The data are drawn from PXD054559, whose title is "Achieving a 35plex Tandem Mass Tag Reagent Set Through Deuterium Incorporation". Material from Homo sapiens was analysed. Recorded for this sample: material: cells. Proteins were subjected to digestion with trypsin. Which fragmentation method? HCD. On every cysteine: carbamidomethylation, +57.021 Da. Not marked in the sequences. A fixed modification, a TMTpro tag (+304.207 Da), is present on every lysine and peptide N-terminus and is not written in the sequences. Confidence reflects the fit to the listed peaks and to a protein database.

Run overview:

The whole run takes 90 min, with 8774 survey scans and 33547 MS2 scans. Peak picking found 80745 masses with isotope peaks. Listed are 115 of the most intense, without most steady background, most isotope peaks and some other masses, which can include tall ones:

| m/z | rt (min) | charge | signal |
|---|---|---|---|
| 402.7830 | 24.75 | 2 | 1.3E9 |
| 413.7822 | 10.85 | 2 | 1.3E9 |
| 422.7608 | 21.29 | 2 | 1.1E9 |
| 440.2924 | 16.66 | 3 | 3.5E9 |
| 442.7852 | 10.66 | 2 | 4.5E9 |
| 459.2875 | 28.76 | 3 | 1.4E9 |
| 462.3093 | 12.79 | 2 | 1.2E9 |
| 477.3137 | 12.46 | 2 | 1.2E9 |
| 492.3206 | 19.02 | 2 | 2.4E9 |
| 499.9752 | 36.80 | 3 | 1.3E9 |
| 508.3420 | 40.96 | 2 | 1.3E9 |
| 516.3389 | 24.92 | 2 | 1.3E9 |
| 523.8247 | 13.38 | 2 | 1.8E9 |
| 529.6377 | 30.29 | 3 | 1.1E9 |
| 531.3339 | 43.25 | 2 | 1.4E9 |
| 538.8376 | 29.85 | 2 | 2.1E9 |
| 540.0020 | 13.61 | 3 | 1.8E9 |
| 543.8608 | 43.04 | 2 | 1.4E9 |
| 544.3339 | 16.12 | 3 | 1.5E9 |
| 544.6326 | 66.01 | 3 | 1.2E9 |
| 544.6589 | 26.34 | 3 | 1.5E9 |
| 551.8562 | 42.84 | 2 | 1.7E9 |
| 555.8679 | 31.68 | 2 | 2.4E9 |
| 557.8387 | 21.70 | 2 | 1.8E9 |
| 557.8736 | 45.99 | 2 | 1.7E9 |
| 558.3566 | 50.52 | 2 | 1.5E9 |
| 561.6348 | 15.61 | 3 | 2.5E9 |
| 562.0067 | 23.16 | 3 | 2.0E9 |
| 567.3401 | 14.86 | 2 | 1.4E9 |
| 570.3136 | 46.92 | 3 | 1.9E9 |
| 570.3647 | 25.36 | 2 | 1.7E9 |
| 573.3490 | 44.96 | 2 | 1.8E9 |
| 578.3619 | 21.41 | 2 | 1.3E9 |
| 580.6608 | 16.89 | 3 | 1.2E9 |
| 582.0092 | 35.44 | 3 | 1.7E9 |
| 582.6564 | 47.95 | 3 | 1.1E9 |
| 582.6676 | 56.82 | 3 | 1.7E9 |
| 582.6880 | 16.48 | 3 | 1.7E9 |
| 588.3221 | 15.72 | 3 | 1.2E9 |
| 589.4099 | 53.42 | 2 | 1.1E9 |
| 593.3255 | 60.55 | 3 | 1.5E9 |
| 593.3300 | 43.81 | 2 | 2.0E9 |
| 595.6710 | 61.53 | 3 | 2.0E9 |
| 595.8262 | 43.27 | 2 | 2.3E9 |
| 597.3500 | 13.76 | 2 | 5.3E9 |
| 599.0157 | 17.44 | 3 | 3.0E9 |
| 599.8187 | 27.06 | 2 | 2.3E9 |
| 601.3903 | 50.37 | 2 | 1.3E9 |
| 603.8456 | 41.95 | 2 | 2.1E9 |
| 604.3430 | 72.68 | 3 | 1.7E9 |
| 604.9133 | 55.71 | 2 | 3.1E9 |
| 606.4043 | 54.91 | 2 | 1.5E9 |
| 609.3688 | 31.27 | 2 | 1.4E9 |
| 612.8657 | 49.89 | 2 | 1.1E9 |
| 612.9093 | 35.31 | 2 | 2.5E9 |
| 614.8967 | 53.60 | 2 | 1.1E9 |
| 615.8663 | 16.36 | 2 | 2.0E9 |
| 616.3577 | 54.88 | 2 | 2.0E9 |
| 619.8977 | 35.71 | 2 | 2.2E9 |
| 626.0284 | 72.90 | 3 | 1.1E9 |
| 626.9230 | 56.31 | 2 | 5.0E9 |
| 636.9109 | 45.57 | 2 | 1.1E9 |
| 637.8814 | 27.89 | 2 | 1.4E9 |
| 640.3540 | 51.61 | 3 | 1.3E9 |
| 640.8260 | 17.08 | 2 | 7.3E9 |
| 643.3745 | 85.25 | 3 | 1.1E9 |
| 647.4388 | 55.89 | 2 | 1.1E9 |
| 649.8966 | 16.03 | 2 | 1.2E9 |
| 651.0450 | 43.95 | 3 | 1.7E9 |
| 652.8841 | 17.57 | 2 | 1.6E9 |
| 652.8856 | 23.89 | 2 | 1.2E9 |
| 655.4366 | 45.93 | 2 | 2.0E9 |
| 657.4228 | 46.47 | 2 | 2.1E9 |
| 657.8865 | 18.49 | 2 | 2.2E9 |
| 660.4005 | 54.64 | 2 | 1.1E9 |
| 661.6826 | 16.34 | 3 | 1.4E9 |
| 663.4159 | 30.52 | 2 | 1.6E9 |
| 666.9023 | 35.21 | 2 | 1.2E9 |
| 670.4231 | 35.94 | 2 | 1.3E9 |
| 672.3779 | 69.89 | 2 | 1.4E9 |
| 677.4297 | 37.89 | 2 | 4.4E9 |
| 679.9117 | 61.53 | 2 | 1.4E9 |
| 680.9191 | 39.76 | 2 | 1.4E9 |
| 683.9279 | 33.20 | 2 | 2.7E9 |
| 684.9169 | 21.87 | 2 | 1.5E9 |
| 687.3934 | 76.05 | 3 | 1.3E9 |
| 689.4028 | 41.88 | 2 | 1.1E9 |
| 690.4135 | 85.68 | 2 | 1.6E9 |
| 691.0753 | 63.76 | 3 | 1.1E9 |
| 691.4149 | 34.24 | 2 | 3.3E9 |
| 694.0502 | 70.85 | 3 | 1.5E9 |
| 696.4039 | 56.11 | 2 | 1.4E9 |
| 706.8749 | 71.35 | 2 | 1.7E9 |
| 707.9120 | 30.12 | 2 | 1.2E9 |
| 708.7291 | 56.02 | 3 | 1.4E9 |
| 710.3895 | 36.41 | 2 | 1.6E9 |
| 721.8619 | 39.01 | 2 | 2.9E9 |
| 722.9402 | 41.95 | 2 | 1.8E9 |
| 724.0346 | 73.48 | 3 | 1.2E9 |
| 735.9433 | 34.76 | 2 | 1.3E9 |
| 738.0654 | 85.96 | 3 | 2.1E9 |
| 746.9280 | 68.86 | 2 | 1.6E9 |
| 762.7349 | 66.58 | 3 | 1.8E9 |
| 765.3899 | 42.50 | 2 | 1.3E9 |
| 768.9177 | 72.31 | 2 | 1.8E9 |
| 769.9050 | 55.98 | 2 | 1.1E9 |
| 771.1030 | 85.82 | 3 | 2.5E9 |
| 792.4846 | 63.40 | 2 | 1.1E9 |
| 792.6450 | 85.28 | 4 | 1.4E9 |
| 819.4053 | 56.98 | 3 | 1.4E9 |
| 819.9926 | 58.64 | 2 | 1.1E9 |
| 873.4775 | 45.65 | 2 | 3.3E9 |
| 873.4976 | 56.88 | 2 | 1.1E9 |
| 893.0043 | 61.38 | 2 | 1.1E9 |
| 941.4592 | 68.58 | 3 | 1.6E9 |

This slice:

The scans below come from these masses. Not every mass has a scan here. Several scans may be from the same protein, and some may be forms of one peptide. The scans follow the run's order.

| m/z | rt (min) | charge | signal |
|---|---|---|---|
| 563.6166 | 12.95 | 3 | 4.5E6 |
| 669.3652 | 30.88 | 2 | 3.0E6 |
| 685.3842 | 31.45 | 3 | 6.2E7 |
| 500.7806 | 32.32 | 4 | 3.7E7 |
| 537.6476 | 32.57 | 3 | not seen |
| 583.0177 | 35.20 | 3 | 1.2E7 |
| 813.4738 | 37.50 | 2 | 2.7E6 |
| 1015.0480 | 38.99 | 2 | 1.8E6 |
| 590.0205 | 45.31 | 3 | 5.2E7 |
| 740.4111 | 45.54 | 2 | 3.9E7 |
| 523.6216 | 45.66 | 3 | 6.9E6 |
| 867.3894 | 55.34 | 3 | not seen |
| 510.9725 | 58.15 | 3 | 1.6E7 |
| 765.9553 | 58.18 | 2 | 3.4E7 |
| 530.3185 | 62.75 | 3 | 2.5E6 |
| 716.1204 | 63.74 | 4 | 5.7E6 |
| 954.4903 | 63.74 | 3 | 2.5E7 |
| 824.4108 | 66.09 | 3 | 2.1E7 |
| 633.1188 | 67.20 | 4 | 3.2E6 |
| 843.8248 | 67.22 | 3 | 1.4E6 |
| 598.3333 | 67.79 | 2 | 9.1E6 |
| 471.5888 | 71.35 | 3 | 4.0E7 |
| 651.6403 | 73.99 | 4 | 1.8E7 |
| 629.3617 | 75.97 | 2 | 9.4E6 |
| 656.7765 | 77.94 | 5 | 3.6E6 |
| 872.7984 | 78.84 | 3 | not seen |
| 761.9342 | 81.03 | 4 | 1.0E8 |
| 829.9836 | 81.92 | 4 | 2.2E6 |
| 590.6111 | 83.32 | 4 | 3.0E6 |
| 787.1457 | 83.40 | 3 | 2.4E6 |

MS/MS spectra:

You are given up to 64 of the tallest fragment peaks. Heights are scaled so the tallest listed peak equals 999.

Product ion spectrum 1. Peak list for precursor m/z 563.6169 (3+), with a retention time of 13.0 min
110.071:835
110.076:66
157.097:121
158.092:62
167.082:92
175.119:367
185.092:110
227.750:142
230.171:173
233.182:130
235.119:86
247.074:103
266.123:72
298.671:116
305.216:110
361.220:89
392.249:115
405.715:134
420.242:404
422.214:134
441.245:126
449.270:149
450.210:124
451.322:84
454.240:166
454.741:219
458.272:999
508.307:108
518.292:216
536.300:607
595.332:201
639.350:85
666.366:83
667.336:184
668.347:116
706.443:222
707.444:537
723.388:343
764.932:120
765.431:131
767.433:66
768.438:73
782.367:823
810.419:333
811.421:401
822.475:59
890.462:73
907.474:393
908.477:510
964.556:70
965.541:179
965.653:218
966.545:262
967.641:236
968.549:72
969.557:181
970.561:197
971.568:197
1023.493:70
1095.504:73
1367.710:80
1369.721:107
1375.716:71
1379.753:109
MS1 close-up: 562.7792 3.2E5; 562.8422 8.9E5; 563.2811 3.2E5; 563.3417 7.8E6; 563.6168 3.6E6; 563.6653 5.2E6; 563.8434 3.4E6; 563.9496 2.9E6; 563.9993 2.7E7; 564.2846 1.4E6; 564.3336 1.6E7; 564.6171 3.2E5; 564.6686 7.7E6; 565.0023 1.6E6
Explained peaks:
m/z 175.119: y1
m/z 361.220: y3
m/z 458.272: y4
m/z 595.332: y5
m/z 666.366: y6
m/z 723.388: y7
m/z 810.419: y8
m/z 405.715: y8^2
m/z 907.474: y9
m/z 454.240: y9^2
m/z 392.249: b1
m/z 449.270: b2
m/z 536.300: b3
m/z 667.336: b4
m/z 782.367: b5
m/z 158.092: y1-17
m/z 441.245: y4-17
m/z 518.292: b3-18
m/z 508.307: a3
m/z 639.350: a4
m/z 157.097: int PS-28
m/z 167.082: int PS-18
m/z 185.092: int PS
m/z 235.119: int HP
m/z 247.074: int MD
m/z 266.123: int GAH
m/z 450.210: int PSGAH
m/z 110.071: immonium H
m/z 305.216: cleaved tag
First choice: SGSMDPSGAHPSVR
Match confidence: near certain, 99%
From: KH domain-containing, RNA-binding, signal transduction-associated protein 1 (KHDRBS1, Q07666)

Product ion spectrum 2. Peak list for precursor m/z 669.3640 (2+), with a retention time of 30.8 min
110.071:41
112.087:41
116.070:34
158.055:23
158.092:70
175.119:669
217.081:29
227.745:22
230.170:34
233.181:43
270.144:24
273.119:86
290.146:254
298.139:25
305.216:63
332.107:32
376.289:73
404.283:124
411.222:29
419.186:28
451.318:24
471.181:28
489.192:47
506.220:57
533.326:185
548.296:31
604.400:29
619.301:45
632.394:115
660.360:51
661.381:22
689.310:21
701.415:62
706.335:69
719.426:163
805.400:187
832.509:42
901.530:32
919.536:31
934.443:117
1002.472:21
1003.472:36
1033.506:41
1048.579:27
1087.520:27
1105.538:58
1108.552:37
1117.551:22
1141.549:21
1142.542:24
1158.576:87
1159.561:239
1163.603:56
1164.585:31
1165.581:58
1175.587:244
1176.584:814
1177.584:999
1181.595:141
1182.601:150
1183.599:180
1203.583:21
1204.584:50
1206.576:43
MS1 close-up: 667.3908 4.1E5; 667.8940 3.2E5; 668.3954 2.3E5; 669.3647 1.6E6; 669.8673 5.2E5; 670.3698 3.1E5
Explained peaks:
m/z 175.119: y1
m/z 290.146: y2
m/z 419.186: y3
m/z 506.220: y4
m/z 619.301: y5
m/z 706.335: y6
m/z 805.400: y7
m/z 934.443: y8
m/z 404.283: b1
m/z 533.326: b2
m/z 632.394: b3
m/z 719.426: b4
m/z 832.509: b5
m/z 919.536: b6
m/z 1048.579: b7
m/z 1163.603: b8
m/z 158.092: y1-17
m/z 273.119: y2-17
m/z 489.192: y4-17
m/z 689.310: y6-17
m/z 701.415: b4-18
m/z 901.530: b6-18
m/z 376.289: a1
m/z 604.400: a3
m/z 660.360: precursor-18^2
m/z 217.081: int SE
m/z 332.107: int SED
m/z 112.087: immonium R-17
m/z 305.216: cleaved tag
First choice: VEVSLSEDR
Match confidence: near certain, 99%
From: Extracellular matrix organizing protein FRAS1 (FRAS1, Q86XX4)

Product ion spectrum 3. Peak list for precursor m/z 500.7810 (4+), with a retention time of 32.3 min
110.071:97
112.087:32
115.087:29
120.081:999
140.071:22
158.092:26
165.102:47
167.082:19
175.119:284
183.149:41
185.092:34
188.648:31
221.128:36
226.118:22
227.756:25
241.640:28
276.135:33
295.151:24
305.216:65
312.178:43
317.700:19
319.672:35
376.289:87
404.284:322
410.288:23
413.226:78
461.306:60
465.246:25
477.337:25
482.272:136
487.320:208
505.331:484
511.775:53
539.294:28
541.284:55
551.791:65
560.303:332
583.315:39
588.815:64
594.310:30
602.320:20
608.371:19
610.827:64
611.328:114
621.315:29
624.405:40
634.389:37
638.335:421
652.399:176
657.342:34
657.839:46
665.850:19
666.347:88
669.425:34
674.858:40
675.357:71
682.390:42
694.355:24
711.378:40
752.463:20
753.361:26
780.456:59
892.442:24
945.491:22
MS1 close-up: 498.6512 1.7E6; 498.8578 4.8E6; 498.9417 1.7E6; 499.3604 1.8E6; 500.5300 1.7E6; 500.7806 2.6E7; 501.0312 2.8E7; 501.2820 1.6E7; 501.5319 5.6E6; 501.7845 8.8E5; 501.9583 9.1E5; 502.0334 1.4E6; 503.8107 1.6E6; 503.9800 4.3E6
Explained peaks:
m/z 175.119: y1
m/z 312.178: y2
m/z 413.226: y3
m/z 541.284: y4
m/z 638.335: y5
m/z 319.672: y5^2
m/z 753.361: y6
m/z 511.775: y8^2
m/z 560.303: y9^2
m/z 610.827: y10^2
m/z 674.858: y11^2
m/z 404.284: b1
m/z 505.331: b2
m/z 652.399: b3
m/z 780.456: b4
m/z 158.092: y1-17
m/z 295.151: y2-17
m/z 621.315: y5-17
m/z 892.442: y7-17
m/z 551.791: y9-17^2
m/z 602.320: y10-17^2
m/z 665.850: y11-18^2
m/z 666.347: y11-17^2
m/z 487.320: b2-18
m/z 634.389: b3-18
m/z 376.289: a1
m/z 477.337: a2
m/z 624.405: a3
m/z 752.463: a4
m/z 226.118: int PQ
m/z 276.135: int FQ
m/z 482.272: int PLRD
m/z 110.071: immonium H
m/z 112.087: immonium R-17
m/z 120.081: immonium F
m/z 305.216: cleaved tag
First choice: VTFQTPLRDPQTHR
Match confidence: near certain, 99%
From: Transforming acidic coiled-coil-containing protein 3 (TACC3, Q9Y6A5)

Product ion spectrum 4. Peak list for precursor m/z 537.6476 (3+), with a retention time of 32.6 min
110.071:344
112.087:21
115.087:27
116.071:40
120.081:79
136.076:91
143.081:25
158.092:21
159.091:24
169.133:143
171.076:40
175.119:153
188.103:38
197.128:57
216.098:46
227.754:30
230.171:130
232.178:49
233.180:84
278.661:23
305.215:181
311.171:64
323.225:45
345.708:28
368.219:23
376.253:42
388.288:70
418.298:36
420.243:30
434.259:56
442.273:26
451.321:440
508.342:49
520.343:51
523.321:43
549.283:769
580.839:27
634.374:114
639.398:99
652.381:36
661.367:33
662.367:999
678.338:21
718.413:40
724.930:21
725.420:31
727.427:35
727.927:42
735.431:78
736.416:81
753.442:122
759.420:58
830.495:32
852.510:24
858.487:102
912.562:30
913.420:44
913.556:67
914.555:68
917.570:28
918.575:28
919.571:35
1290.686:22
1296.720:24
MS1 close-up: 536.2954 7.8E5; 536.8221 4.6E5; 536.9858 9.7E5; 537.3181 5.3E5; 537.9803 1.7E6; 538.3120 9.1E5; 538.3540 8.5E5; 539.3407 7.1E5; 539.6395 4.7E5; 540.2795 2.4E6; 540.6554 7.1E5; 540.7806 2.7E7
Explained peaks:
m/z 451.321: y1
m/z 639.398: y3
m/z 753.442: y4
m/z 852.510: y5
m/z 434.259: b1
m/z 549.283: b2
m/z 662.367: b3
m/z 759.420: b4
m/z 858.487: b5
m/z 520.343: y2-18
m/z 735.431: y4-18
m/z 736.416: y4-17
m/z 368.219: y4-18^2
m/z 634.374: a3
m/z 830.495: a5
m/z 169.133: int PV-28
m/z 188.103: int NT-28
m/z 197.128: int PV
m/z 216.098: int NT
m/z 311.171: int PVN
m/z 305.215: cleaved tag
First choice: EDLPVNTSK
Match confidence: near certain, 99%
From: Protein LYRIC (MTDH, Q86UE4)

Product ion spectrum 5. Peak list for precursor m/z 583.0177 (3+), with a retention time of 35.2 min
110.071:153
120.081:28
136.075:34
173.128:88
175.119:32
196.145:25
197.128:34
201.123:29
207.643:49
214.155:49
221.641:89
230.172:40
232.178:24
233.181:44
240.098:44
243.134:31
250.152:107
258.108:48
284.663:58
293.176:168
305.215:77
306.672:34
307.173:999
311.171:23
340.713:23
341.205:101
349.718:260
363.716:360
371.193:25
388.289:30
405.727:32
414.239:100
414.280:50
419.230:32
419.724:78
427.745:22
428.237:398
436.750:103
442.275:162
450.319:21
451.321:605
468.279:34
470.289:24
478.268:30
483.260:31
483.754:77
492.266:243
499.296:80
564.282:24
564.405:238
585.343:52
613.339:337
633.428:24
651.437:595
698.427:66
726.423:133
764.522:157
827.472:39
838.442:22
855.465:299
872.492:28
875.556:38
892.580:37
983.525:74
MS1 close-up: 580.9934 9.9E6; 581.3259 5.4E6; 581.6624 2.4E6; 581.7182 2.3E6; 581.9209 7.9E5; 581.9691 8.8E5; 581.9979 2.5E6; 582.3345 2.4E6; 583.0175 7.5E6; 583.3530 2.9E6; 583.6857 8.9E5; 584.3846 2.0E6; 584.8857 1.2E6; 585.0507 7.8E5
Explained peaks:
m/z 451.321: y1
m/z 564.405: y2
m/z 651.437: y3
m/z 764.522: y4
m/z 892.580: y5
m/z 442.275: b1
m/z 221.641: b1^2
m/z 499.296: b2
m/z 250.152: b2^2
m/z 613.339: b3
m/z 307.173: b3^2
m/z 726.423: b4
m/z 363.716: b4^2
m/z 855.465: b5
m/z 428.237: b5^2
m/z 983.525: b6
m/z 492.266: b6^2
m/z 633.428: y3-18
m/z 875.556: y5-17
m/z 838.442: b5-17
m/z 419.230: b5-18^2
m/z 419.724: b5-17^2
m/z 483.260: b6-18^2
m/z 483.754: b6-17^2
m/z 414.280: a1
m/z 585.343: a3
m/z 698.427: a4
m/z 827.472: a5
m/z 173.128: int IS-28
m/z 201.123: int IS
m/z 240.098: int EQ-18
m/z 243.134: int LE
m/z 258.108: int EQ
m/z 371.193: int LEQ
m/z 110.071: immonium H
m/z 305.215: cleaved tag
First choice: HGNLEQISIK
Match confidence: near certain, 99%
From: Extracellular matrix organizing protein FRAS1 (FRAS1, Q86XX4)

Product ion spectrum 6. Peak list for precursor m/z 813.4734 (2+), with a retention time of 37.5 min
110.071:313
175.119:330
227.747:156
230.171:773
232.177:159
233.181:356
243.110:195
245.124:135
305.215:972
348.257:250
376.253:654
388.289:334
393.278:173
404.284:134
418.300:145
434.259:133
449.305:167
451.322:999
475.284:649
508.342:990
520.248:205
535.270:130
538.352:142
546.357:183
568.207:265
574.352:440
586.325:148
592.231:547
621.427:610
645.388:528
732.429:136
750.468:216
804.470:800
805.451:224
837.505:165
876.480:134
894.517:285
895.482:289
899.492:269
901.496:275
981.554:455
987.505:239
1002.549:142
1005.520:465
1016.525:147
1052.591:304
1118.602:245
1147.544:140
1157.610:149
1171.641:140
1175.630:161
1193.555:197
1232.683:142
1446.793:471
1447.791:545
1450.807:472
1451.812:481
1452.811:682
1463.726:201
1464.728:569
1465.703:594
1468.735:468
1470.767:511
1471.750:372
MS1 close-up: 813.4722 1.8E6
Explained peaks:
m/z 451.322: y1
m/z 508.342: y2
m/z 621.427: y3
m/z 750.468: y4
m/z 418.300: b1
m/z 876.480: b5
m/z 1005.520: b6
m/z 1118.602: b7
m/z 1175.630: b8
m/z 987.505: b6-18
m/z 1157.610: b8-18
m/z 804.470: precursor-18^2
m/z 305.215: cleaved tag
First choice: ISQENEIGK
Match confidence: very likely, 95%
From: Nibrin (NBN, O60934)

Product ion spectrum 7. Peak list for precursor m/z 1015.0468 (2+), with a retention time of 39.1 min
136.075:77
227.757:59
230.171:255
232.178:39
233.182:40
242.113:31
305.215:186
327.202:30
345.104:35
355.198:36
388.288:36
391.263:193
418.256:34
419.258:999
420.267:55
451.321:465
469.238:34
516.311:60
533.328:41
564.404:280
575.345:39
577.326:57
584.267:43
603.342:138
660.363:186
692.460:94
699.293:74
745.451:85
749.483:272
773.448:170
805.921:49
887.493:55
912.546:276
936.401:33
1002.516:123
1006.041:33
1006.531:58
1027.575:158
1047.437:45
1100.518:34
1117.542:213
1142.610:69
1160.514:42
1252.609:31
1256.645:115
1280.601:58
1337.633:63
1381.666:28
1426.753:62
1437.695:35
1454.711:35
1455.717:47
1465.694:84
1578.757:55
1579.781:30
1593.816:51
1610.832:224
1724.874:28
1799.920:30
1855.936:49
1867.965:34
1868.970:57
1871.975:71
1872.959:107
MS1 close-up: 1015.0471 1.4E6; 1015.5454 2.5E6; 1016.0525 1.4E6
Explained peaks:
m/z 451.321: y1
m/z 564.404: y2
m/z 692.460: y3
m/z 749.483: y4
m/z 912.546: y5
m/z 1027.575: y6
m/z 1142.610: y7
m/z 1256.645: y8
m/z 1426.753: y10
m/z 1610.832: y12
m/z 805.921: y12^2
m/z 419.258: b1
m/z 516.311: b2
m/z 603.342: b3
m/z 660.363: b4
m/z 773.448: b5
m/z 887.493: b6
m/z 1002.516: b7
m/z 1117.542: b8
m/z 1280.601: b9
m/z 1337.633: b10
m/z 1465.694: b11
m/z 1578.757: b12
m/z 1593.816: y12-17
m/z 1100.518: b8-17
m/z 391.263: a1
m/z 575.345: a3
m/z 745.451: a5
m/z 1252.609: a9
m/z 1437.695: a11
m/z 1006.041: precursor-18^2
m/z 1006.531: precursor-17^2
m/z 242.113: int PSG
m/z 345.104: int NDD
m/z 355.198: int PSGI
m/z 469.238: int PSGIN
m/z 584.267: int PSGIND
m/z 136.075: immonium Y
m/z 305.215: cleaved tag
First choice: NPSGINDDYGQLK
Match confidence: near certain, 99%
From: Nibrin (NBN, O60934)

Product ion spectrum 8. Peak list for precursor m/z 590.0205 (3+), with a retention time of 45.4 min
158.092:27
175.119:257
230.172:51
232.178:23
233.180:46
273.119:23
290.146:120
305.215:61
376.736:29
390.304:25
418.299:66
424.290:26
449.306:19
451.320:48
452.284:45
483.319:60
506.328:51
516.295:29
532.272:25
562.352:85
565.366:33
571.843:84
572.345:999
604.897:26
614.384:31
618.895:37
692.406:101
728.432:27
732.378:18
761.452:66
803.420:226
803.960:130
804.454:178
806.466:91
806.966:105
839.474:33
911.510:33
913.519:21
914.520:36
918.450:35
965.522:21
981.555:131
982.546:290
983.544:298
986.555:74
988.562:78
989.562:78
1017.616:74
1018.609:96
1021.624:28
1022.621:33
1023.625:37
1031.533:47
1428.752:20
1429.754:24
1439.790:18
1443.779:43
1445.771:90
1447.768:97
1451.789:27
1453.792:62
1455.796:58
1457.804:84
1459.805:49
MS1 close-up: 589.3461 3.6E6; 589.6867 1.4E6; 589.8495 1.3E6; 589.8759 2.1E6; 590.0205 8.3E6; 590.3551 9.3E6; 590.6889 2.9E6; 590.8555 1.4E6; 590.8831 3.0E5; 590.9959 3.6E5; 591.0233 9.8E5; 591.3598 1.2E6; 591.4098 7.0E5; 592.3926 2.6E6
Explained peaks:
m/z 175.119: y1
m/z 290.146: y2
m/z 532.272: y4
m/z 803.420: y7
m/z 918.450: y8
m/z 1031.533: y9
m/z 483.319: b3^2
m/z 562.352: b5^2
m/z 618.895: b6^2
m/z 158.092: y1-17
m/z 273.119: y2-17
m/z 305.215: cleaved tag
First choice: KLDASILEDR
Match confidence: near certain, 99%
From: Zinc finger protein ubi-d4 (DPF2, Q92785)

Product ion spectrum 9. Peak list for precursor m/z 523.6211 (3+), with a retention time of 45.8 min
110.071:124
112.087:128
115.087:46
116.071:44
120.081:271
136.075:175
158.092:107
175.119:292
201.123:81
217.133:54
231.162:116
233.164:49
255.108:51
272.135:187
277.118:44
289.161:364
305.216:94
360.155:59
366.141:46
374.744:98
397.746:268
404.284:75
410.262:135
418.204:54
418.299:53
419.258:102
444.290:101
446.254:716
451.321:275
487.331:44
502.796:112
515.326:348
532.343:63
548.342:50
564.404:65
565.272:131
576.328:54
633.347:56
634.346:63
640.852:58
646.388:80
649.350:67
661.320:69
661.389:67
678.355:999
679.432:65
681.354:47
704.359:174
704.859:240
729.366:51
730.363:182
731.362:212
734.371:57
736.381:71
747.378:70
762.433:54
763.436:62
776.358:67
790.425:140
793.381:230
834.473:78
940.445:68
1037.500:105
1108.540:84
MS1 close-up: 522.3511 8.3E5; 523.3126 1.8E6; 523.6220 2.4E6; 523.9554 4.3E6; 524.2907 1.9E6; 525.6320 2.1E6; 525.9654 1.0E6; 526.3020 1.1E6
Explained peaks:
m/z 175.119: y1
m/z 289.161: y2
m/z 418.204: y3
m/z 565.272: y4
m/z 678.355: y5
m/z 793.381: y6
m/z 940.445: y7
m/z 1037.500: y8
m/z 1108.540: y9
m/z 231.162: b1^2
m/z 446.254: b5^2
m/z 502.796: b6^2
m/z 576.328: b7^2
m/z 640.852: b8^2
m/z 158.092: y1-17
m/z 272.135: y2-17
m/z 776.358: y6-17
m/z 515.326: b2-17
m/z 277.118: int FE
m/z 360.155: int PFD
m/z 112.087: immonium R-17
m/z 120.081: immonium F
m/z 305.216: cleaved tag
First choice: RAPFDLFENR
Match confidence: near certain, 99%
From: Heat shock protein HSP 90-alpha (HSP90AA1, P07900)

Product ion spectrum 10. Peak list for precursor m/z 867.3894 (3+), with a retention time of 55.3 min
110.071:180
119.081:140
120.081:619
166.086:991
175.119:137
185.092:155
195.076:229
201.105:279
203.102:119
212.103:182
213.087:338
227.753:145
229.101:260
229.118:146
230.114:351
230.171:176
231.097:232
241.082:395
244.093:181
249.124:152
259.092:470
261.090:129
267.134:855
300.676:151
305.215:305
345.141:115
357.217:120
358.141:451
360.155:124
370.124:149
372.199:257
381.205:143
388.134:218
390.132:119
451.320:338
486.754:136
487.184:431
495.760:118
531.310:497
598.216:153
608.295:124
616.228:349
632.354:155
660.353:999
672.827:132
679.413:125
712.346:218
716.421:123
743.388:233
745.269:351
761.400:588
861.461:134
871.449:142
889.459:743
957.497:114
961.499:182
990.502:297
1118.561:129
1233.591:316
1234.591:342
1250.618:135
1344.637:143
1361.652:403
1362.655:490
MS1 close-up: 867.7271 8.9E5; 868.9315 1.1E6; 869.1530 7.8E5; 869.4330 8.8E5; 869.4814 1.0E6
Explained peaks:
m/z 166.086: y1
m/z 267.134: y2
m/z 531.310: b2
m/z 660.353: b3
m/z 761.400: b4
m/z 889.459: b5
m/z 990.502: b6
m/z 1118.561: b7
m/z 1233.591: b8
m/z 1361.652: b9
m/z 249.124: y2-18
m/z 743.388: b4-18
m/z 871.449: b5-18
m/z 632.354: a3
m/z 861.461: a5
m/z 201.105: int PM-28
m/z 203.102: int ET-28
m/z 212.103: int TQ-18
m/z 213.087: int ET-18
m/z 229.101: int PM
m/z 229.118: int EV
m/z 230.114: int TQ
m/z 231.097: int ET
m/z 241.082: int EE-18
m/z 244.093: int QD
m/z 259.092: int EE
m/z 261.090: int ME
m/z 345.141: int TQD
m/z 358.141: int PME
m/z 370.124: int EEE-18
m/z 388.134: int EEE
m/z 390.132: int MEE
m/z 487.184: int PMEE
m/z 616.228: int PMEEE
m/z 745.269: int PMEEEE
m/z 120.081: immonium F
m/z 305.215: cleaved tag
m/z 1234.591: b8+i
m/z 1362.655: b9+i
First choice: PEETQTQDQPMEEEEVETF
Match confidence: near certain, 99%
From: Heat shock protein HSP 90-alpha (HSP90AA1, P07900) (or a close relative)

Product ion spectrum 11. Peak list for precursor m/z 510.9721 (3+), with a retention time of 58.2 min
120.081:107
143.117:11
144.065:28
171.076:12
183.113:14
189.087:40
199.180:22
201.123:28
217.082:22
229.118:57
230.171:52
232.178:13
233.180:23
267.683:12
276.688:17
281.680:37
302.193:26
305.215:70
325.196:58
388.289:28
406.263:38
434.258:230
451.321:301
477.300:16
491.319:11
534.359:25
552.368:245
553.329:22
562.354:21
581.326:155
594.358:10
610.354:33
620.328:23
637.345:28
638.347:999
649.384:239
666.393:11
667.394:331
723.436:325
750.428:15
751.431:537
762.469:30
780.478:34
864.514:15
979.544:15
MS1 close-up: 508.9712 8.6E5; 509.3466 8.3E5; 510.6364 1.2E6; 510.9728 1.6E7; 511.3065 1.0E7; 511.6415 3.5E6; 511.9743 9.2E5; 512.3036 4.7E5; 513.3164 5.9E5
Explained peaks:
m/z 451.321: y1
m/z 552.368: y2
m/z 276.688: y2^2
m/z 667.394: y3
m/z 780.478: y4
m/z 434.258: b1
m/z 581.326: b2
m/z 638.347: b3
m/z 751.431: b4
m/z 864.514: b5
m/z 979.544: b6
m/z 534.359: y2-18
m/z 267.683: y2-18^2
m/z 649.384: y3-18
m/z 325.196: y3-18^2
m/z 762.469: y4-18
m/z 406.263: a1
m/z 553.329: a2
m/z 610.354: a3
m/z 723.436: a4
m/z 189.087: int DT-28
m/z 201.123: int ID-28
m/z 217.082: int DT
m/z 229.118: int ID
m/z 120.081: immonium F
m/z 305.215: cleaved tag
First choice: EFGLIDTK
Match confidence: near certain, 99%
From: MOB kinase activator 3A (MOB3A, Q96BX8)

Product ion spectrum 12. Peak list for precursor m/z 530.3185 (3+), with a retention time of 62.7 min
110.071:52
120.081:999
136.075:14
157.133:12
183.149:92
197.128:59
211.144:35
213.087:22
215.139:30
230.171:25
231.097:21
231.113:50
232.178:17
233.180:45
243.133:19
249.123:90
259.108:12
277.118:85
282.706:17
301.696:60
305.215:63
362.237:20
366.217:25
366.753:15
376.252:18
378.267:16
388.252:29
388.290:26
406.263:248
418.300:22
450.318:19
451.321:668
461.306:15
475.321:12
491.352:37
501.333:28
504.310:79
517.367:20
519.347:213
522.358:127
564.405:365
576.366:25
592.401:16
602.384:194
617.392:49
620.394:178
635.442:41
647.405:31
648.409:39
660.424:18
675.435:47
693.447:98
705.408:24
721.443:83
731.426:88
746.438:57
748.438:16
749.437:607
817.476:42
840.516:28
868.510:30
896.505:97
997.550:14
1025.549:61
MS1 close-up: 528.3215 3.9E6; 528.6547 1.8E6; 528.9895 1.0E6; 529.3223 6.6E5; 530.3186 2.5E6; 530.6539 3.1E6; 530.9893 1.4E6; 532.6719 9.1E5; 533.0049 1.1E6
Explained peaks:
m/z 451.321: y1
m/z 564.405: y2
m/z 282.706: y2^2
m/z 693.447: y3
m/z 840.516: y4
m/z 406.263: b1
m/z 519.347: b2
m/z 620.394: b3
m/z 749.437: b4
m/z 896.505: b5
m/z 1025.549: b6
m/z 675.435: y3-18
m/z 501.333: b2-18
m/z 602.384: b3-18
m/z 731.426: b4-18
m/z 378.267: a1
m/z 491.352: a2
m/z 592.401: a3
m/z 721.443: a4
m/z 868.510: a5
m/z 997.550: a6
m/z 197.128: int IT-18
m/z 213.087: int TE-18
m/z 215.139: int IT
m/z 231.097: int TE
m/z 243.133: int EL
m/z 249.123: int EF-28
m/z 259.108: int EF-18
m/z 277.118: int EF
m/z 120.081: immonium F
m/z 305.215: cleaved tag
First choice: TITEFELK
Match confidence: near certain, 99%
From: Extracellular matrix organizing protein FRAS1 (FRAS1, Q86XX4)

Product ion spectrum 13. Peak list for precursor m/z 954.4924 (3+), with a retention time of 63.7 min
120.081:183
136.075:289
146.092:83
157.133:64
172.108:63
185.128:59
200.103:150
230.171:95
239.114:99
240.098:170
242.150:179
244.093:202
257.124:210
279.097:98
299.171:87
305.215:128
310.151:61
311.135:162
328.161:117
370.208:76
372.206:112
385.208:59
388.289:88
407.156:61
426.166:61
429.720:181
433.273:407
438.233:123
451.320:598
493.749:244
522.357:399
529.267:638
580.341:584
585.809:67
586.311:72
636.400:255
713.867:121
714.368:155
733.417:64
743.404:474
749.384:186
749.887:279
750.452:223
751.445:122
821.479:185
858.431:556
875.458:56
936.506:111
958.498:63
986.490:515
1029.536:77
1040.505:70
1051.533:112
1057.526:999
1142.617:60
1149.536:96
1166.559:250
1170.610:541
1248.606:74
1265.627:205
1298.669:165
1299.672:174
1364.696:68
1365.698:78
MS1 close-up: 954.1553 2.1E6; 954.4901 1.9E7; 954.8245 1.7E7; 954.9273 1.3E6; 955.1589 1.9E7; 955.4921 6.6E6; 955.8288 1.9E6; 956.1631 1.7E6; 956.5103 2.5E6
Explained peaks:
m/z 451.320: y1
m/z 522.357: y2
m/z 636.400: y3
m/z 821.479: y5
m/z 936.506: y6
m/z 1051.533: y7
m/z 1166.559: y8
m/z 1265.627: y9
m/z 1364.696: y10
m/z 433.273: b1
m/z 580.341: b2
m/z 743.404: b3
m/z 858.431: b4
m/z 986.490: b5
m/z 1057.526: b6
m/z 1170.610: b7
m/z 1298.669: b8
m/z 733.417: y4-17
m/z 1149.536: y8-17
m/z 1248.606: y9-17
m/z 1040.505: b6-17
m/z 958.498: a5
m/z 1029.536: a6
m/z 1142.617: a7
m/z 157.133: int AL-28
m/z 172.108: int QA-28
m/z 185.128: int AL
m/z 200.103: int QA
m/z 242.150: int LQ
m/z 244.093: int DQ
m/z 257.124: int QQ
m/z 279.097: int YD
m/z 299.171: int QAV
m/z 328.161: int QQA
m/z 370.208: int LQQ
m/z 385.208: int AVVD
m/z 407.156: int YDQ
m/z 426.166: int FYD
m/z 120.081: immonium F
m/z 136.075: immonium Y
m/z 305.215: cleaved tag
m/z 1299.672: b8+i
m/z 1365.698: y10+i
First choice: QFYDQALQQAVVDDDANNAK
Match confidence: near certain, 99%
From: CD81 antigen (CD81, P60033)

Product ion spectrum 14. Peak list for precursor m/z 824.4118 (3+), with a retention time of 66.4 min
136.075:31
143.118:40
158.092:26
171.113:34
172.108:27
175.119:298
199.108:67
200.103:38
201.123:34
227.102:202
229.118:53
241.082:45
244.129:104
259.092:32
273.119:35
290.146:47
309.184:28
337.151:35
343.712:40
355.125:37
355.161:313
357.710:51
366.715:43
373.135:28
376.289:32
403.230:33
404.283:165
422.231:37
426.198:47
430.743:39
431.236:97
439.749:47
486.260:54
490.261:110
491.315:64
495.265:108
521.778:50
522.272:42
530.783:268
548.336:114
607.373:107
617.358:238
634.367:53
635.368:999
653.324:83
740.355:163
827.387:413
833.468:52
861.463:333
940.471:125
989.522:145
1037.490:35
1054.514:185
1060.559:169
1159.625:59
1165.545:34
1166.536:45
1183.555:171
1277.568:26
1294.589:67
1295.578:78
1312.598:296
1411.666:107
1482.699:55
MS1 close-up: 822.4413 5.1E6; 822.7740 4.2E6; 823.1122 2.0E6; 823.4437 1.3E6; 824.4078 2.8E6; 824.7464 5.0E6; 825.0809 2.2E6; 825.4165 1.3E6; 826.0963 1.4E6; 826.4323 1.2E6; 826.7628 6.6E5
Explained peaks:
m/z 175.119: y1
m/z 290.146: y2
m/z 403.230: y3
m/z 490.261: y4
m/z 653.324: y5
m/z 740.355: y6
m/z 827.387: y7
m/z 940.471: y8
m/z 1054.514: y9
m/z 1183.555: y10
m/z 1312.598: y11
m/z 1411.666: y12
m/z 1482.699: y13
m/z 404.283: b1
m/z 491.315: b2
m/z 548.336: b3
m/z 635.368: b4
m/z 861.463: b6
m/z 989.522: b7
m/z 1060.559: b8
m/z 1159.625: b9
m/z 158.092: y1-17
m/z 273.119: y2-17
m/z 1037.490: y9-17
m/z 1165.545: y10-18
m/z 1166.536: y10-17
m/z 1294.589: y11-18
m/z 1295.578: y11-17
m/z 617.358: b4-18
m/z 376.289: a1
m/z 607.373: a4
m/z 833.468: a6
m/z 143.118: int AV-28
m/z 171.113: int AV
m/z 172.108: int QA-28
m/z 199.108: int PE-28
m/z 200.103: int QA
m/z 201.123: int LS
m/z 227.102: int PE
m/z 229.118: int VE
m/z 241.082: int EE-18
m/z 259.092: int EE
m/z 337.151: int PEQ-18
m/z 355.125: int EEN-18
m/z 355.161: int PEQ
m/z 373.135: int EEN
m/z 426.198: int PEQA
m/z 136.075: immonium Y
First choice: VSGSPEQAVEENLSSYSLDR
Match confidence: near certain, 99%
From: Transforming acidic coiled-coil-containing protein 3 (TACC3, Q9Y6A5)

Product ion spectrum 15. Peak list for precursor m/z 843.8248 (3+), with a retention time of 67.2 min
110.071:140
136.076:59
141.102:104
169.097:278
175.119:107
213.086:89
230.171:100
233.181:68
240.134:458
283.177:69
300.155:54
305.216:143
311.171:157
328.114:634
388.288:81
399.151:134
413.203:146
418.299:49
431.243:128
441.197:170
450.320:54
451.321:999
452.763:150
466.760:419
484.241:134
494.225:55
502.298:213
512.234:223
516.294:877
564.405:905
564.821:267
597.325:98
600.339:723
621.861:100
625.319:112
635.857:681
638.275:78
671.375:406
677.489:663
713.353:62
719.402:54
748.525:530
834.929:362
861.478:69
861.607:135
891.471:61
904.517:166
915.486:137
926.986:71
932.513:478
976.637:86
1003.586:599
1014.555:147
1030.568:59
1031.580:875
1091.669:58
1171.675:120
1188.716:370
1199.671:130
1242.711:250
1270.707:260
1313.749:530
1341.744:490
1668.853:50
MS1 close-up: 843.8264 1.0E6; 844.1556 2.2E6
Explained peaks:
m/z 451.321: y1
m/z 564.405: y2
m/z 677.489: y3
m/z 748.525: y4
m/z 861.607: y5
m/z 976.637: y6
m/z 1091.669: y7
m/z 1188.716: y8
m/z 719.402: b3
m/z 861.478: b5
m/z 431.243: b5^2
m/z 932.513: b6
m/z 466.760: b6^2
m/z 1031.580: b7
m/z 516.294: b7^2
m/z 564.821: b8^2
m/z 1199.671: b9
m/z 600.339: b9^2
m/z 1270.707: b10
m/z 635.857: b10^2
m/z 1341.744: b11
m/z 671.375: b11^2
m/z 1668.853: b14
m/z 834.929: b14^2
m/z 891.471: b15^2
m/z 926.986: b16^2
m/z 915.486: b6-17
m/z 1014.555: b7-17
m/z 904.517: a6
m/z 1003.586: a7
m/z 1171.675: a9
m/z 1242.711: a10
m/z 1313.749: a11
m/z 141.102: int PA-28
m/z 169.097: int PA
m/z 213.086: int PD
m/z 240.134: int PAA
m/z 300.155: int DLA
m/z 311.171: int PAAA
m/z 328.114: int PDD
m/z 399.151: int APDD
m/z 441.197: int PDDL
m/z 512.234: int PDDLA
m/z 625.319: int PDDLAL
m/z 305.216: cleaved tag
First choice: REEAAAVPAAAPDDLALLK
Match confidence: near certain, 99%
From: Protein LYRIC (MTDH, Q86UE4)

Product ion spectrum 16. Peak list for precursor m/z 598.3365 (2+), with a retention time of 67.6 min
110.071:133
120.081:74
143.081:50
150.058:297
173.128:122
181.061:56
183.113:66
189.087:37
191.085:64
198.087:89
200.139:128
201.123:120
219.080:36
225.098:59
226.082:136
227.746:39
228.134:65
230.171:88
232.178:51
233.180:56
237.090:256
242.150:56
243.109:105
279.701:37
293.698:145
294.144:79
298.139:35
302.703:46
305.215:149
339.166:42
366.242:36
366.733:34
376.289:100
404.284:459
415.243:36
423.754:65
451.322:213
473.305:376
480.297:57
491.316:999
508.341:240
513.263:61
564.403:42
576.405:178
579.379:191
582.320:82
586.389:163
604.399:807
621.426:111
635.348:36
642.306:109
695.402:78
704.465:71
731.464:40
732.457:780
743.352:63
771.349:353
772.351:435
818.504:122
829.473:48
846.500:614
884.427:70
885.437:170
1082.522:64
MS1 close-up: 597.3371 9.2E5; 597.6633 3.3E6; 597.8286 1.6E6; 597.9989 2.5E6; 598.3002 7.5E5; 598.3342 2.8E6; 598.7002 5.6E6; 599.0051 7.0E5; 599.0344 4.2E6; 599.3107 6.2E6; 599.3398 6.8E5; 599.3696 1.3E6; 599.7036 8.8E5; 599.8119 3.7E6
Explained peaks:
m/z 150.058: y1
m/z 237.090: y2
m/z 404.284: b1
m/z 491.316: b2
m/z 604.399: b3
m/z 732.457: b4
m/z 846.500: b5
m/z 219.080: y2-18
m/z 473.305: b2-18
m/z 586.389: b3-18
m/z 829.473: b5-17
m/z 376.289: a1
m/z 576.405: a3
m/z 704.465: a4
m/z 818.504: a5
m/z 173.128: int SL-28
m/z 183.113: int SL-18
m/z 200.139: int NL-28
m/z 201.123: int SL
m/z 228.134: int NL
m/z 242.150: int LQ
m/z 243.109: int QN
m/z 305.215: cleaved tag
First choice: VSLQNLSM
Match confidence: near certain, 99%
From: Tetratricopeptide repeat protein 5 (TTC5, Q8N0Z6)

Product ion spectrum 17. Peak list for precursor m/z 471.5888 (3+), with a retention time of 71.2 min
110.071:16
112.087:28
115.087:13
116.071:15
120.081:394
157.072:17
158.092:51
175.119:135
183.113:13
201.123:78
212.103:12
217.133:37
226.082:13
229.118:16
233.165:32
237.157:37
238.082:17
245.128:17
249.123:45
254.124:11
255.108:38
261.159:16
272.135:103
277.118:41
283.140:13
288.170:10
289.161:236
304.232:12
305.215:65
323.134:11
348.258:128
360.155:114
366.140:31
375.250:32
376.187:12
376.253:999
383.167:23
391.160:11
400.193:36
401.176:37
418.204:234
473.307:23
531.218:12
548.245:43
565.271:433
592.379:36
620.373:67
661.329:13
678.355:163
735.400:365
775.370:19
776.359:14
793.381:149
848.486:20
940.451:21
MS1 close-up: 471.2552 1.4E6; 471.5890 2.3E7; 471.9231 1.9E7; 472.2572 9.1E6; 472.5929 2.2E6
Against scan 9, the neutral mass is about 156.10 Da lighter. Shared peaks include that scan's y1, y2, y3, y4, y5, y6 and y7.
Explained peaks:
m/z 175.119: y1
m/z 289.161: y2
m/z 418.204: y3
m/z 565.271: y4
m/z 283.140: y4^2
m/z 678.355: y5
m/z 793.381: y6
m/z 940.451: y7
m/z 376.253: b1
m/z 473.307: b2
m/z 620.373: b3
m/z 735.400: b4
m/z 848.486: b5
m/z 158.092: y1-17
m/z 272.135: y2-17
m/z 400.193: y3-18
m/z 401.176: y3-17
m/z 548.245: y4-17
m/z 661.329: y5-17
m/z 775.370: y6-18
m/z 776.359: y6-17
m/z 348.258: a1
m/z 592.379: a3
m/z 201.123: int DL-28
m/z 217.133: int PF-28
m/z 229.118: int DL
m/z 233.165: int LF-28
m/z 245.128: int PF
m/z 249.123: int FE-28
m/z 261.159: int LF
m/z 277.118: int FE
m/z 360.155: int PFD
m/z 376.187: int FDL
m/z 391.160: int FEN
m/z 112.087: immonium R-17
m/z 120.081: immonium F
m/z 305.215: cleaved tag
First choice: APFDLFENR
Match confidence: near certain, 99%
From: Heat shock protein HSP 90-alpha (HSP90AA1, P07900)

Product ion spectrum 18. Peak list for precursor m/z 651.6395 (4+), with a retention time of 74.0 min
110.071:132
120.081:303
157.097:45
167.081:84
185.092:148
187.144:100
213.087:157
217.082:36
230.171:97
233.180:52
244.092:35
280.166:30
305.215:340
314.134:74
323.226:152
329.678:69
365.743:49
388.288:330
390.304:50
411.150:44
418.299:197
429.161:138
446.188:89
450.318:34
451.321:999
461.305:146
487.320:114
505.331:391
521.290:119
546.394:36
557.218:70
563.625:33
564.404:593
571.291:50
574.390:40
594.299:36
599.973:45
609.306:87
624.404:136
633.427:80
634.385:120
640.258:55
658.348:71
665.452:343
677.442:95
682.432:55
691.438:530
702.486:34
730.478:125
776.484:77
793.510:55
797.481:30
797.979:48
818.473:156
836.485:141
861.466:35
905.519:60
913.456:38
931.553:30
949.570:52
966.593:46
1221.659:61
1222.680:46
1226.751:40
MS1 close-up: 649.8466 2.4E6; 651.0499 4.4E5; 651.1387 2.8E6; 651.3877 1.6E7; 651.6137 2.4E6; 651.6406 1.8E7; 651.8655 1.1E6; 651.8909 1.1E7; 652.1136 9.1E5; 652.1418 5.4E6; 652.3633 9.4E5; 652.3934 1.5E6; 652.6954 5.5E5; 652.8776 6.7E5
Explained peaks:
m/z 451.321: y1
m/z 564.404: y2
m/z 665.452: y3
m/z 793.510: y4
m/z 1221.659: y8
m/z 418.299: b1
m/z 505.331: b2
m/z 836.485: b5
m/z 949.570: b6
m/z 691.438: b7^2
m/z 797.481: b9^2
m/z 905.519: b11^2
m/z 546.394: y2-18
m/z 776.484: y4-17
m/z 487.320: b2-18
m/z 634.385: b3-18
m/z 818.473: b5-18
m/z 931.553: b6-18
m/z 682.432: b7-18^2
m/z 390.304: a1
m/z 624.404: a3
m/z 157.097: int PS-28
m/z 167.081: int PS-18
m/z 185.092: int PS
m/z 213.087: int PD
m/z 217.082: int DT
m/z 244.092: int DQ
m/z 314.134: int PDT
m/z 429.161: int PDTD
m/z 446.188: int TDQT
m/z 557.218: int PDTDQ
m/z 633.427: int SIK
m/z 730.478: int PSIK
m/z 120.081: immonium F
m/z 305.215: cleaved tag
m/z 797.979: b9^2+i
First choice: LSFPSIKPDTDQTLK selected as M+1
Match confidence: near certain, 99%
From: Zinc finger protein ubi-d4 (DPF2, Q92785)

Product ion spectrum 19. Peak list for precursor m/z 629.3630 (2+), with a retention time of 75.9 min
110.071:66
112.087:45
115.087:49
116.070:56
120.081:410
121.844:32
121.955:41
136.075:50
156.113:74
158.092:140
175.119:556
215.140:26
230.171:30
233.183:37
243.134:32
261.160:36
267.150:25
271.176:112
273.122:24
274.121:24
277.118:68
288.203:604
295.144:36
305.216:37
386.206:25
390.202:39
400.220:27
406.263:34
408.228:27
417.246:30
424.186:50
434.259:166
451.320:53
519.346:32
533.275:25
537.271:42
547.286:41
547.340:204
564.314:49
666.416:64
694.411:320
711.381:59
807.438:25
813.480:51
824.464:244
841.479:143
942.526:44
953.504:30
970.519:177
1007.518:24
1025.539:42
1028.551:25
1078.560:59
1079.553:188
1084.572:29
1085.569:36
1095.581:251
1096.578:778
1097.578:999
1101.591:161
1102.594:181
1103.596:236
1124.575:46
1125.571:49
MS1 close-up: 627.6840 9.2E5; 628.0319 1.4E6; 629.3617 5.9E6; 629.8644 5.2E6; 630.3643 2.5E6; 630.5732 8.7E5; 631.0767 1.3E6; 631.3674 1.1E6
Explained peaks:
m/z 175.119: y1
m/z 288.203: y2
m/z 417.246: y3
m/z 564.314: y4
m/z 711.381: y5
m/z 824.464: y6
m/z 434.259: b1
m/z 547.340: b2
m/z 694.411: b3
m/z 841.479: b4
m/z 970.519: b5
m/z 158.092: y1-17
m/z 271.176: y2-17
m/z 400.220: y3-17
m/z 547.286: y4-17
m/z 807.438: y6-17
m/z 406.263: a1
m/z 519.346: a2
m/z 666.416: a3
m/z 813.480: a4
m/z 942.526: a5
m/z 215.140: int EL-28
m/z 243.134: int EL
m/z 261.160: int LF
m/z 267.150: int FF-28
m/z 277.118: int FE
m/z 295.144: int FF
m/z 390.202: int FEL
m/z 408.228: int LFF
m/z 424.186: int FFE
m/z 537.271: int LFFE
m/z 112.087: immonium R-17
m/z 120.081: immonium F
m/z 305.216: cleaved tag
First choice: ELFFELR
Match confidence: near certain, 99%
From: Extracellular matrix organizing protein FRAS1 (FRAS1, Q86XX4)

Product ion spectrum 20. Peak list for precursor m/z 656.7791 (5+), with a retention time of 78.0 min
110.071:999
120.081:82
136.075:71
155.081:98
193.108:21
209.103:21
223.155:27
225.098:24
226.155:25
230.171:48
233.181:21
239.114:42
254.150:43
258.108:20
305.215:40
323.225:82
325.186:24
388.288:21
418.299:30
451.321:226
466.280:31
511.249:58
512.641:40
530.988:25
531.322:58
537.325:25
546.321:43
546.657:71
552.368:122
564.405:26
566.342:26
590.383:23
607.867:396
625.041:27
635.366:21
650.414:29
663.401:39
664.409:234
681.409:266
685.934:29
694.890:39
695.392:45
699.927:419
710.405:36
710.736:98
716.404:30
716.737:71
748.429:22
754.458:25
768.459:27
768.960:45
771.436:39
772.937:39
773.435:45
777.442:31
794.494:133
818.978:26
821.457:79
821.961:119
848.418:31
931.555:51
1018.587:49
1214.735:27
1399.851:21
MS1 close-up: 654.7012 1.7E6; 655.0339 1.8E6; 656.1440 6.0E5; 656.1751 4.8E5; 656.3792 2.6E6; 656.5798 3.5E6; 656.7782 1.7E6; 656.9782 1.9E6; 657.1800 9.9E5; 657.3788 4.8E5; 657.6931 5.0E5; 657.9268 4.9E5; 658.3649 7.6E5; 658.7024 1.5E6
Explained peaks: none
First choice: unidentified

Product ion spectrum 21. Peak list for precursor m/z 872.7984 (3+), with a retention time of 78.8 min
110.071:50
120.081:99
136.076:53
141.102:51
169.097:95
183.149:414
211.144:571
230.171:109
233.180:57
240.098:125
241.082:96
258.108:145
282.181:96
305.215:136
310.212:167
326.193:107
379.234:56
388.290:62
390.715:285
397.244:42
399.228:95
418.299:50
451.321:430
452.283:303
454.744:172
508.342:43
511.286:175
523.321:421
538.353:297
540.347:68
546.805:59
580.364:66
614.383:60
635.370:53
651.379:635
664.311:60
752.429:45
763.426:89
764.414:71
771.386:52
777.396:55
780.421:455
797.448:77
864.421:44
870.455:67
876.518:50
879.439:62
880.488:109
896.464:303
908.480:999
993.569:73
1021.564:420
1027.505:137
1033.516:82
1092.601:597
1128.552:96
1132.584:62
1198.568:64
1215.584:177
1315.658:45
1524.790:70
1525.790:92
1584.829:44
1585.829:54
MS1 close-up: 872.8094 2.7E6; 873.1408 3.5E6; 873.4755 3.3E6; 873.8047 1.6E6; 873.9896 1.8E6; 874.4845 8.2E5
Explained peaks:
m/z 451.321: y1
m/z 538.353: y2
m/z 896.464: y5
m/z 1027.505: y6
m/z 1128.552: y7
m/z 1215.584: y8
m/z 1524.790: y11
m/z 452.283: b1
m/z 523.321: b2
m/z 651.379: b3
m/z 780.421: b4
m/z 908.480: b5
m/z 1021.564: b6
m/z 1092.601: b7
m/z 635.370: y3-17
m/z 763.426: y4-18
m/z 764.414: y4-17
m/z 879.439: y5-17
m/z 1198.568: y8-17
m/z 752.429: a4
m/z 880.488: a5
m/z 993.569: a6
m/z 141.102: int AP-28
m/z 169.097: int AP
m/z 183.149: int PL-28
m/z 211.144: int PL
m/z 240.098: int QE-18
m/z 258.108: int QE
m/z 282.181: int IAP
m/z 310.212: int PLV
m/z 397.244: int PLVS
m/z 120.081: immonium F
m/z 305.215: cleaved tag
m/z 1525.790: y11+i
First choice: FAQEQIAPLVSTMDENSK
Match confidence: near certain, 99%
From: Short/branched chain specific acyl-CoA dehydrogenase, mitochondrial (ACADSB, P45954)

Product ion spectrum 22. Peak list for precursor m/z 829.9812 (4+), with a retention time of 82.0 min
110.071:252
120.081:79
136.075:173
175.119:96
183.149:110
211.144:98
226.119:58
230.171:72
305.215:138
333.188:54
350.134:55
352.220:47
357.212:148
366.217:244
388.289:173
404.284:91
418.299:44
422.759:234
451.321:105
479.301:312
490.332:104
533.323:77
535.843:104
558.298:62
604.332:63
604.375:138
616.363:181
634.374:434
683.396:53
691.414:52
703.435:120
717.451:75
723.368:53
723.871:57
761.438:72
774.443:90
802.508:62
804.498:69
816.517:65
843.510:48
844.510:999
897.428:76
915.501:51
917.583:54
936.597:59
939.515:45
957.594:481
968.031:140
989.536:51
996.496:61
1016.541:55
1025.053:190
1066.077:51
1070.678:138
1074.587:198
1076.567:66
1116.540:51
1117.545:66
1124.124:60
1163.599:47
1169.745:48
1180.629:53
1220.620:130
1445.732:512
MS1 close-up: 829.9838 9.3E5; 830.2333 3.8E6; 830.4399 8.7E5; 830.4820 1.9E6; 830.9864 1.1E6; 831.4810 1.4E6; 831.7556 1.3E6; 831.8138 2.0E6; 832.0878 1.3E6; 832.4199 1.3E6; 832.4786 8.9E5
Explained peaks:
m/z 175.119: y1
m/z 333.188: y3
m/z 774.443: y8
m/z 989.536: y10
m/z 1076.567: y11
m/z 1163.599: y12
m/z 1220.620: y13
m/z 1445.732: y15
m/z 723.368: y15^2
m/z 939.515: y16^2
m/z 968.031: y17^2
m/z 1025.053: y18^2
m/z 1074.587: y19^2
m/z 1124.124: y20^2
m/z 404.284: b1
m/z 533.323: b2
m/z 634.374: b3
m/z 844.510: b5
m/z 957.594: b6
m/z 1070.678: b7
m/z 1169.745: b8
m/z 936.597: b12^2
m/z 1016.541: y18-17^2
m/z 1066.077: y19-17^2
m/z 616.363: b3-18
m/z 816.517: a5
m/z 183.149: int PL-28
m/z 211.144: int PL
m/z 226.119: int PQ
m/z 490.332: int GK
m/z 604.375: int NGK
m/z 305.215: cleaved tag
m/z 723.871: y15^2+i
First choice: VETPLLLVVNGKPQGSSSQAVATVASR
Match confidence: near certain, 99%
From: Tetratricopeptide repeat protein 5 (TTC5, Q8N0Z6)

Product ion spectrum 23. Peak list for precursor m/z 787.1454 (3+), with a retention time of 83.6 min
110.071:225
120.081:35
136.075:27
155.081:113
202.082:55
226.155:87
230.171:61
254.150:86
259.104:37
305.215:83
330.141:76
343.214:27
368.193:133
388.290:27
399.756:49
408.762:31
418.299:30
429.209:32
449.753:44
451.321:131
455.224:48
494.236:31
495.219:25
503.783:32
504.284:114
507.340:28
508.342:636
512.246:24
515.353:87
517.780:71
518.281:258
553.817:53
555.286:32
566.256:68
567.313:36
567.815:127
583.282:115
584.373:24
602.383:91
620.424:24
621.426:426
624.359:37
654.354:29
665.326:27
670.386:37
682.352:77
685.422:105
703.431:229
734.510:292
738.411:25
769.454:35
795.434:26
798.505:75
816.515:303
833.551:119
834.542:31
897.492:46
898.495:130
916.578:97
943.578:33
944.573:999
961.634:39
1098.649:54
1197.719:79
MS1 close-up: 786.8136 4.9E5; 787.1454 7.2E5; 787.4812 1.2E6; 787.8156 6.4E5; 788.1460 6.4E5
Explained peaks:
m/z 451.321: y1
m/z 508.342: y2
m/z 621.426: y3
m/z 734.510: y4
m/z 961.634: y7
m/z 515.353: b2
m/z 602.383: b3
m/z 703.431: b4
m/z 816.515: b5
m/z 944.573: b6
m/z 1098.649: b8
m/z 1197.719: b9
m/z 584.373: b3-18
m/z 685.422: b4-18
m/z 798.505: b5-18
m/z 916.578: a6
m/z 155.081: int PG
m/z 202.082: int NS
m/z 254.150: int PGV
m/z 259.104: int NSG
m/z 330.141: int NSGA
m/z 368.193: int PGVN
m/z 455.224: int PGVNS
m/z 512.246: int PGVNSG
m/z 305.215: cleaved tag
First choice: PLSTLQPGVNSGAVILGK
Match confidence: near certain, 98%
From: Tetratricopeptide repeat protein 5 (TTC5, Q8N0Z6)

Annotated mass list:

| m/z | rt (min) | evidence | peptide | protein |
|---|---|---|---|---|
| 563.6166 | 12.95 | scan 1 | SGSMDPSGAHPSVR | KHDRBS1 |
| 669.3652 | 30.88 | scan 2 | VEVSLSEDR | FRAS1 |
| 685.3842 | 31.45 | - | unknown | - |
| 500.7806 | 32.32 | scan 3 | VTFQTPLRDPQTHR | TACC3 |
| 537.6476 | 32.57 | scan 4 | EDLPVNTSK | MTDH |
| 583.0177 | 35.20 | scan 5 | HGNLEQISIK | FRAS1 |
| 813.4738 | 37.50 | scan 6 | ISQENEIGK | NBN |
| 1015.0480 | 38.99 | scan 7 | NPSGINDDYGQLK | NBN |
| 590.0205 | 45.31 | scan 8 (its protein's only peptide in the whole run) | KLDASILEDR | DPF2 (rests on one peptide) |
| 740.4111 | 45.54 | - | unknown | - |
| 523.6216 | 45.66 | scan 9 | RAPFDLFENR | HSP90AA1 |
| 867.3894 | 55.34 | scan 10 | PEETQTQDQPMEEEEVETF | HSP90AA1 (or a close relative) |
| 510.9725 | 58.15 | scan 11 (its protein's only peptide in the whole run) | EFGLIDTK | MOB3A (rests on one peptide) |
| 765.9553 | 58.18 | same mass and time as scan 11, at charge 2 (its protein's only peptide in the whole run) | EFGLIDTK | MOB3A (rests on one peptide) |
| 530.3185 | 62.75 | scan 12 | TITEFELK | FRAS1 |
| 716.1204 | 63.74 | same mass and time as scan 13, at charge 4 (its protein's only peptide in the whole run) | QFYDQALQQAVVDDDANNAK | CD81 (rests on one peptide) |
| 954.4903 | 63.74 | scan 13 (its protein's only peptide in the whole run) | QFYDQALQQAVVDDDANNAK | CD81 (rests on one peptide) |
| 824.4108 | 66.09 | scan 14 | VSGSPEQAVEENLSSYSLDR | TACC3 |
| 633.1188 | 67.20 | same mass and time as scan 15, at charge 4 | REEAAAVPAAAPDDLALLK | MTDH |
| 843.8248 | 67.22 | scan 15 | REEAAAVPAAAPDDLALLK | MTDH |
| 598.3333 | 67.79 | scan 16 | VSLQNLSM | TTC5 |
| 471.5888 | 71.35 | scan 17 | APFDLFENR | HSP90AA1 |
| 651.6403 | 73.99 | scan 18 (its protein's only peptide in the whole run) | LSFPSIKPDTDQTLK selected as M+1 | DPF2 (rests on one peptide) |
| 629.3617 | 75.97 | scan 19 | ELFFELR | FRAS1 |
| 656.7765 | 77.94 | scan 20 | unknown | - |
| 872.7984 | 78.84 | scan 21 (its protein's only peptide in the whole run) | FAQEQIAPLVSTMDENSK | ACADSB (rests on one peptide) |
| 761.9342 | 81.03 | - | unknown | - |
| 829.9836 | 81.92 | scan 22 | VETPLLLVVNGKPQGSSSQAVATVASR | TTC5 |
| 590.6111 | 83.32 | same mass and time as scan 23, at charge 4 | PLSTLQPGVNSGAVILGK | TTC5 |
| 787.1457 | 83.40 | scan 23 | PLSTLQPGVNSGAVILGK | TTC5 |

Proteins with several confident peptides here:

- Scans 2, 5, 12 and 19: 4 peptides of Extracellular matrix organizing protein FRAS1 (FRAS1, Q86XX4). These scans cover residues 1629-1635, 1701-1709, 2132-2141 and 2329-2336 of its 4008 residues.
- Scans 3 and 14: 2 peptides of Transforming acidic coiled-coil-containing protein 3 (TACC3, Q9Y6A5). These scans cover residues 55-68 and 174-193 of its 838 residues.
- Scans 4 and 15: 2 peptides of Protein LYRIC (MTDH, Q86UE4). These scans cover residues 89-107 and 471-479 of its 582 residues.
- Scans 6 and 7: 2 peptides of Nibrin (NBN, O60934). These scans cover residues 614-622 and 671-683 of its 754 residues.
- Scans 8 and 18: 2 peptides of Zinc finger protein ubi-d4 (DPF2, Q92785). These scans cover residues 93-107 and 196-205 of its 391 residues.
- Scans 9, 10 and 17: 3 peptides of Heat shock protein HSP 90-alpha (HSP90AA1, P07900). These scans cover residues 2-20 and 346-355 of its 732 residues. 1 of the peptides could also come from a close relative.
- Scans 16, 22 and 23: 3 peptides of Tetratricopeptide repeat protein 5 (TTC5, Q8N0Z6). These scans cover residues 137-144, 323-340 and 410-436 of its 440 residues.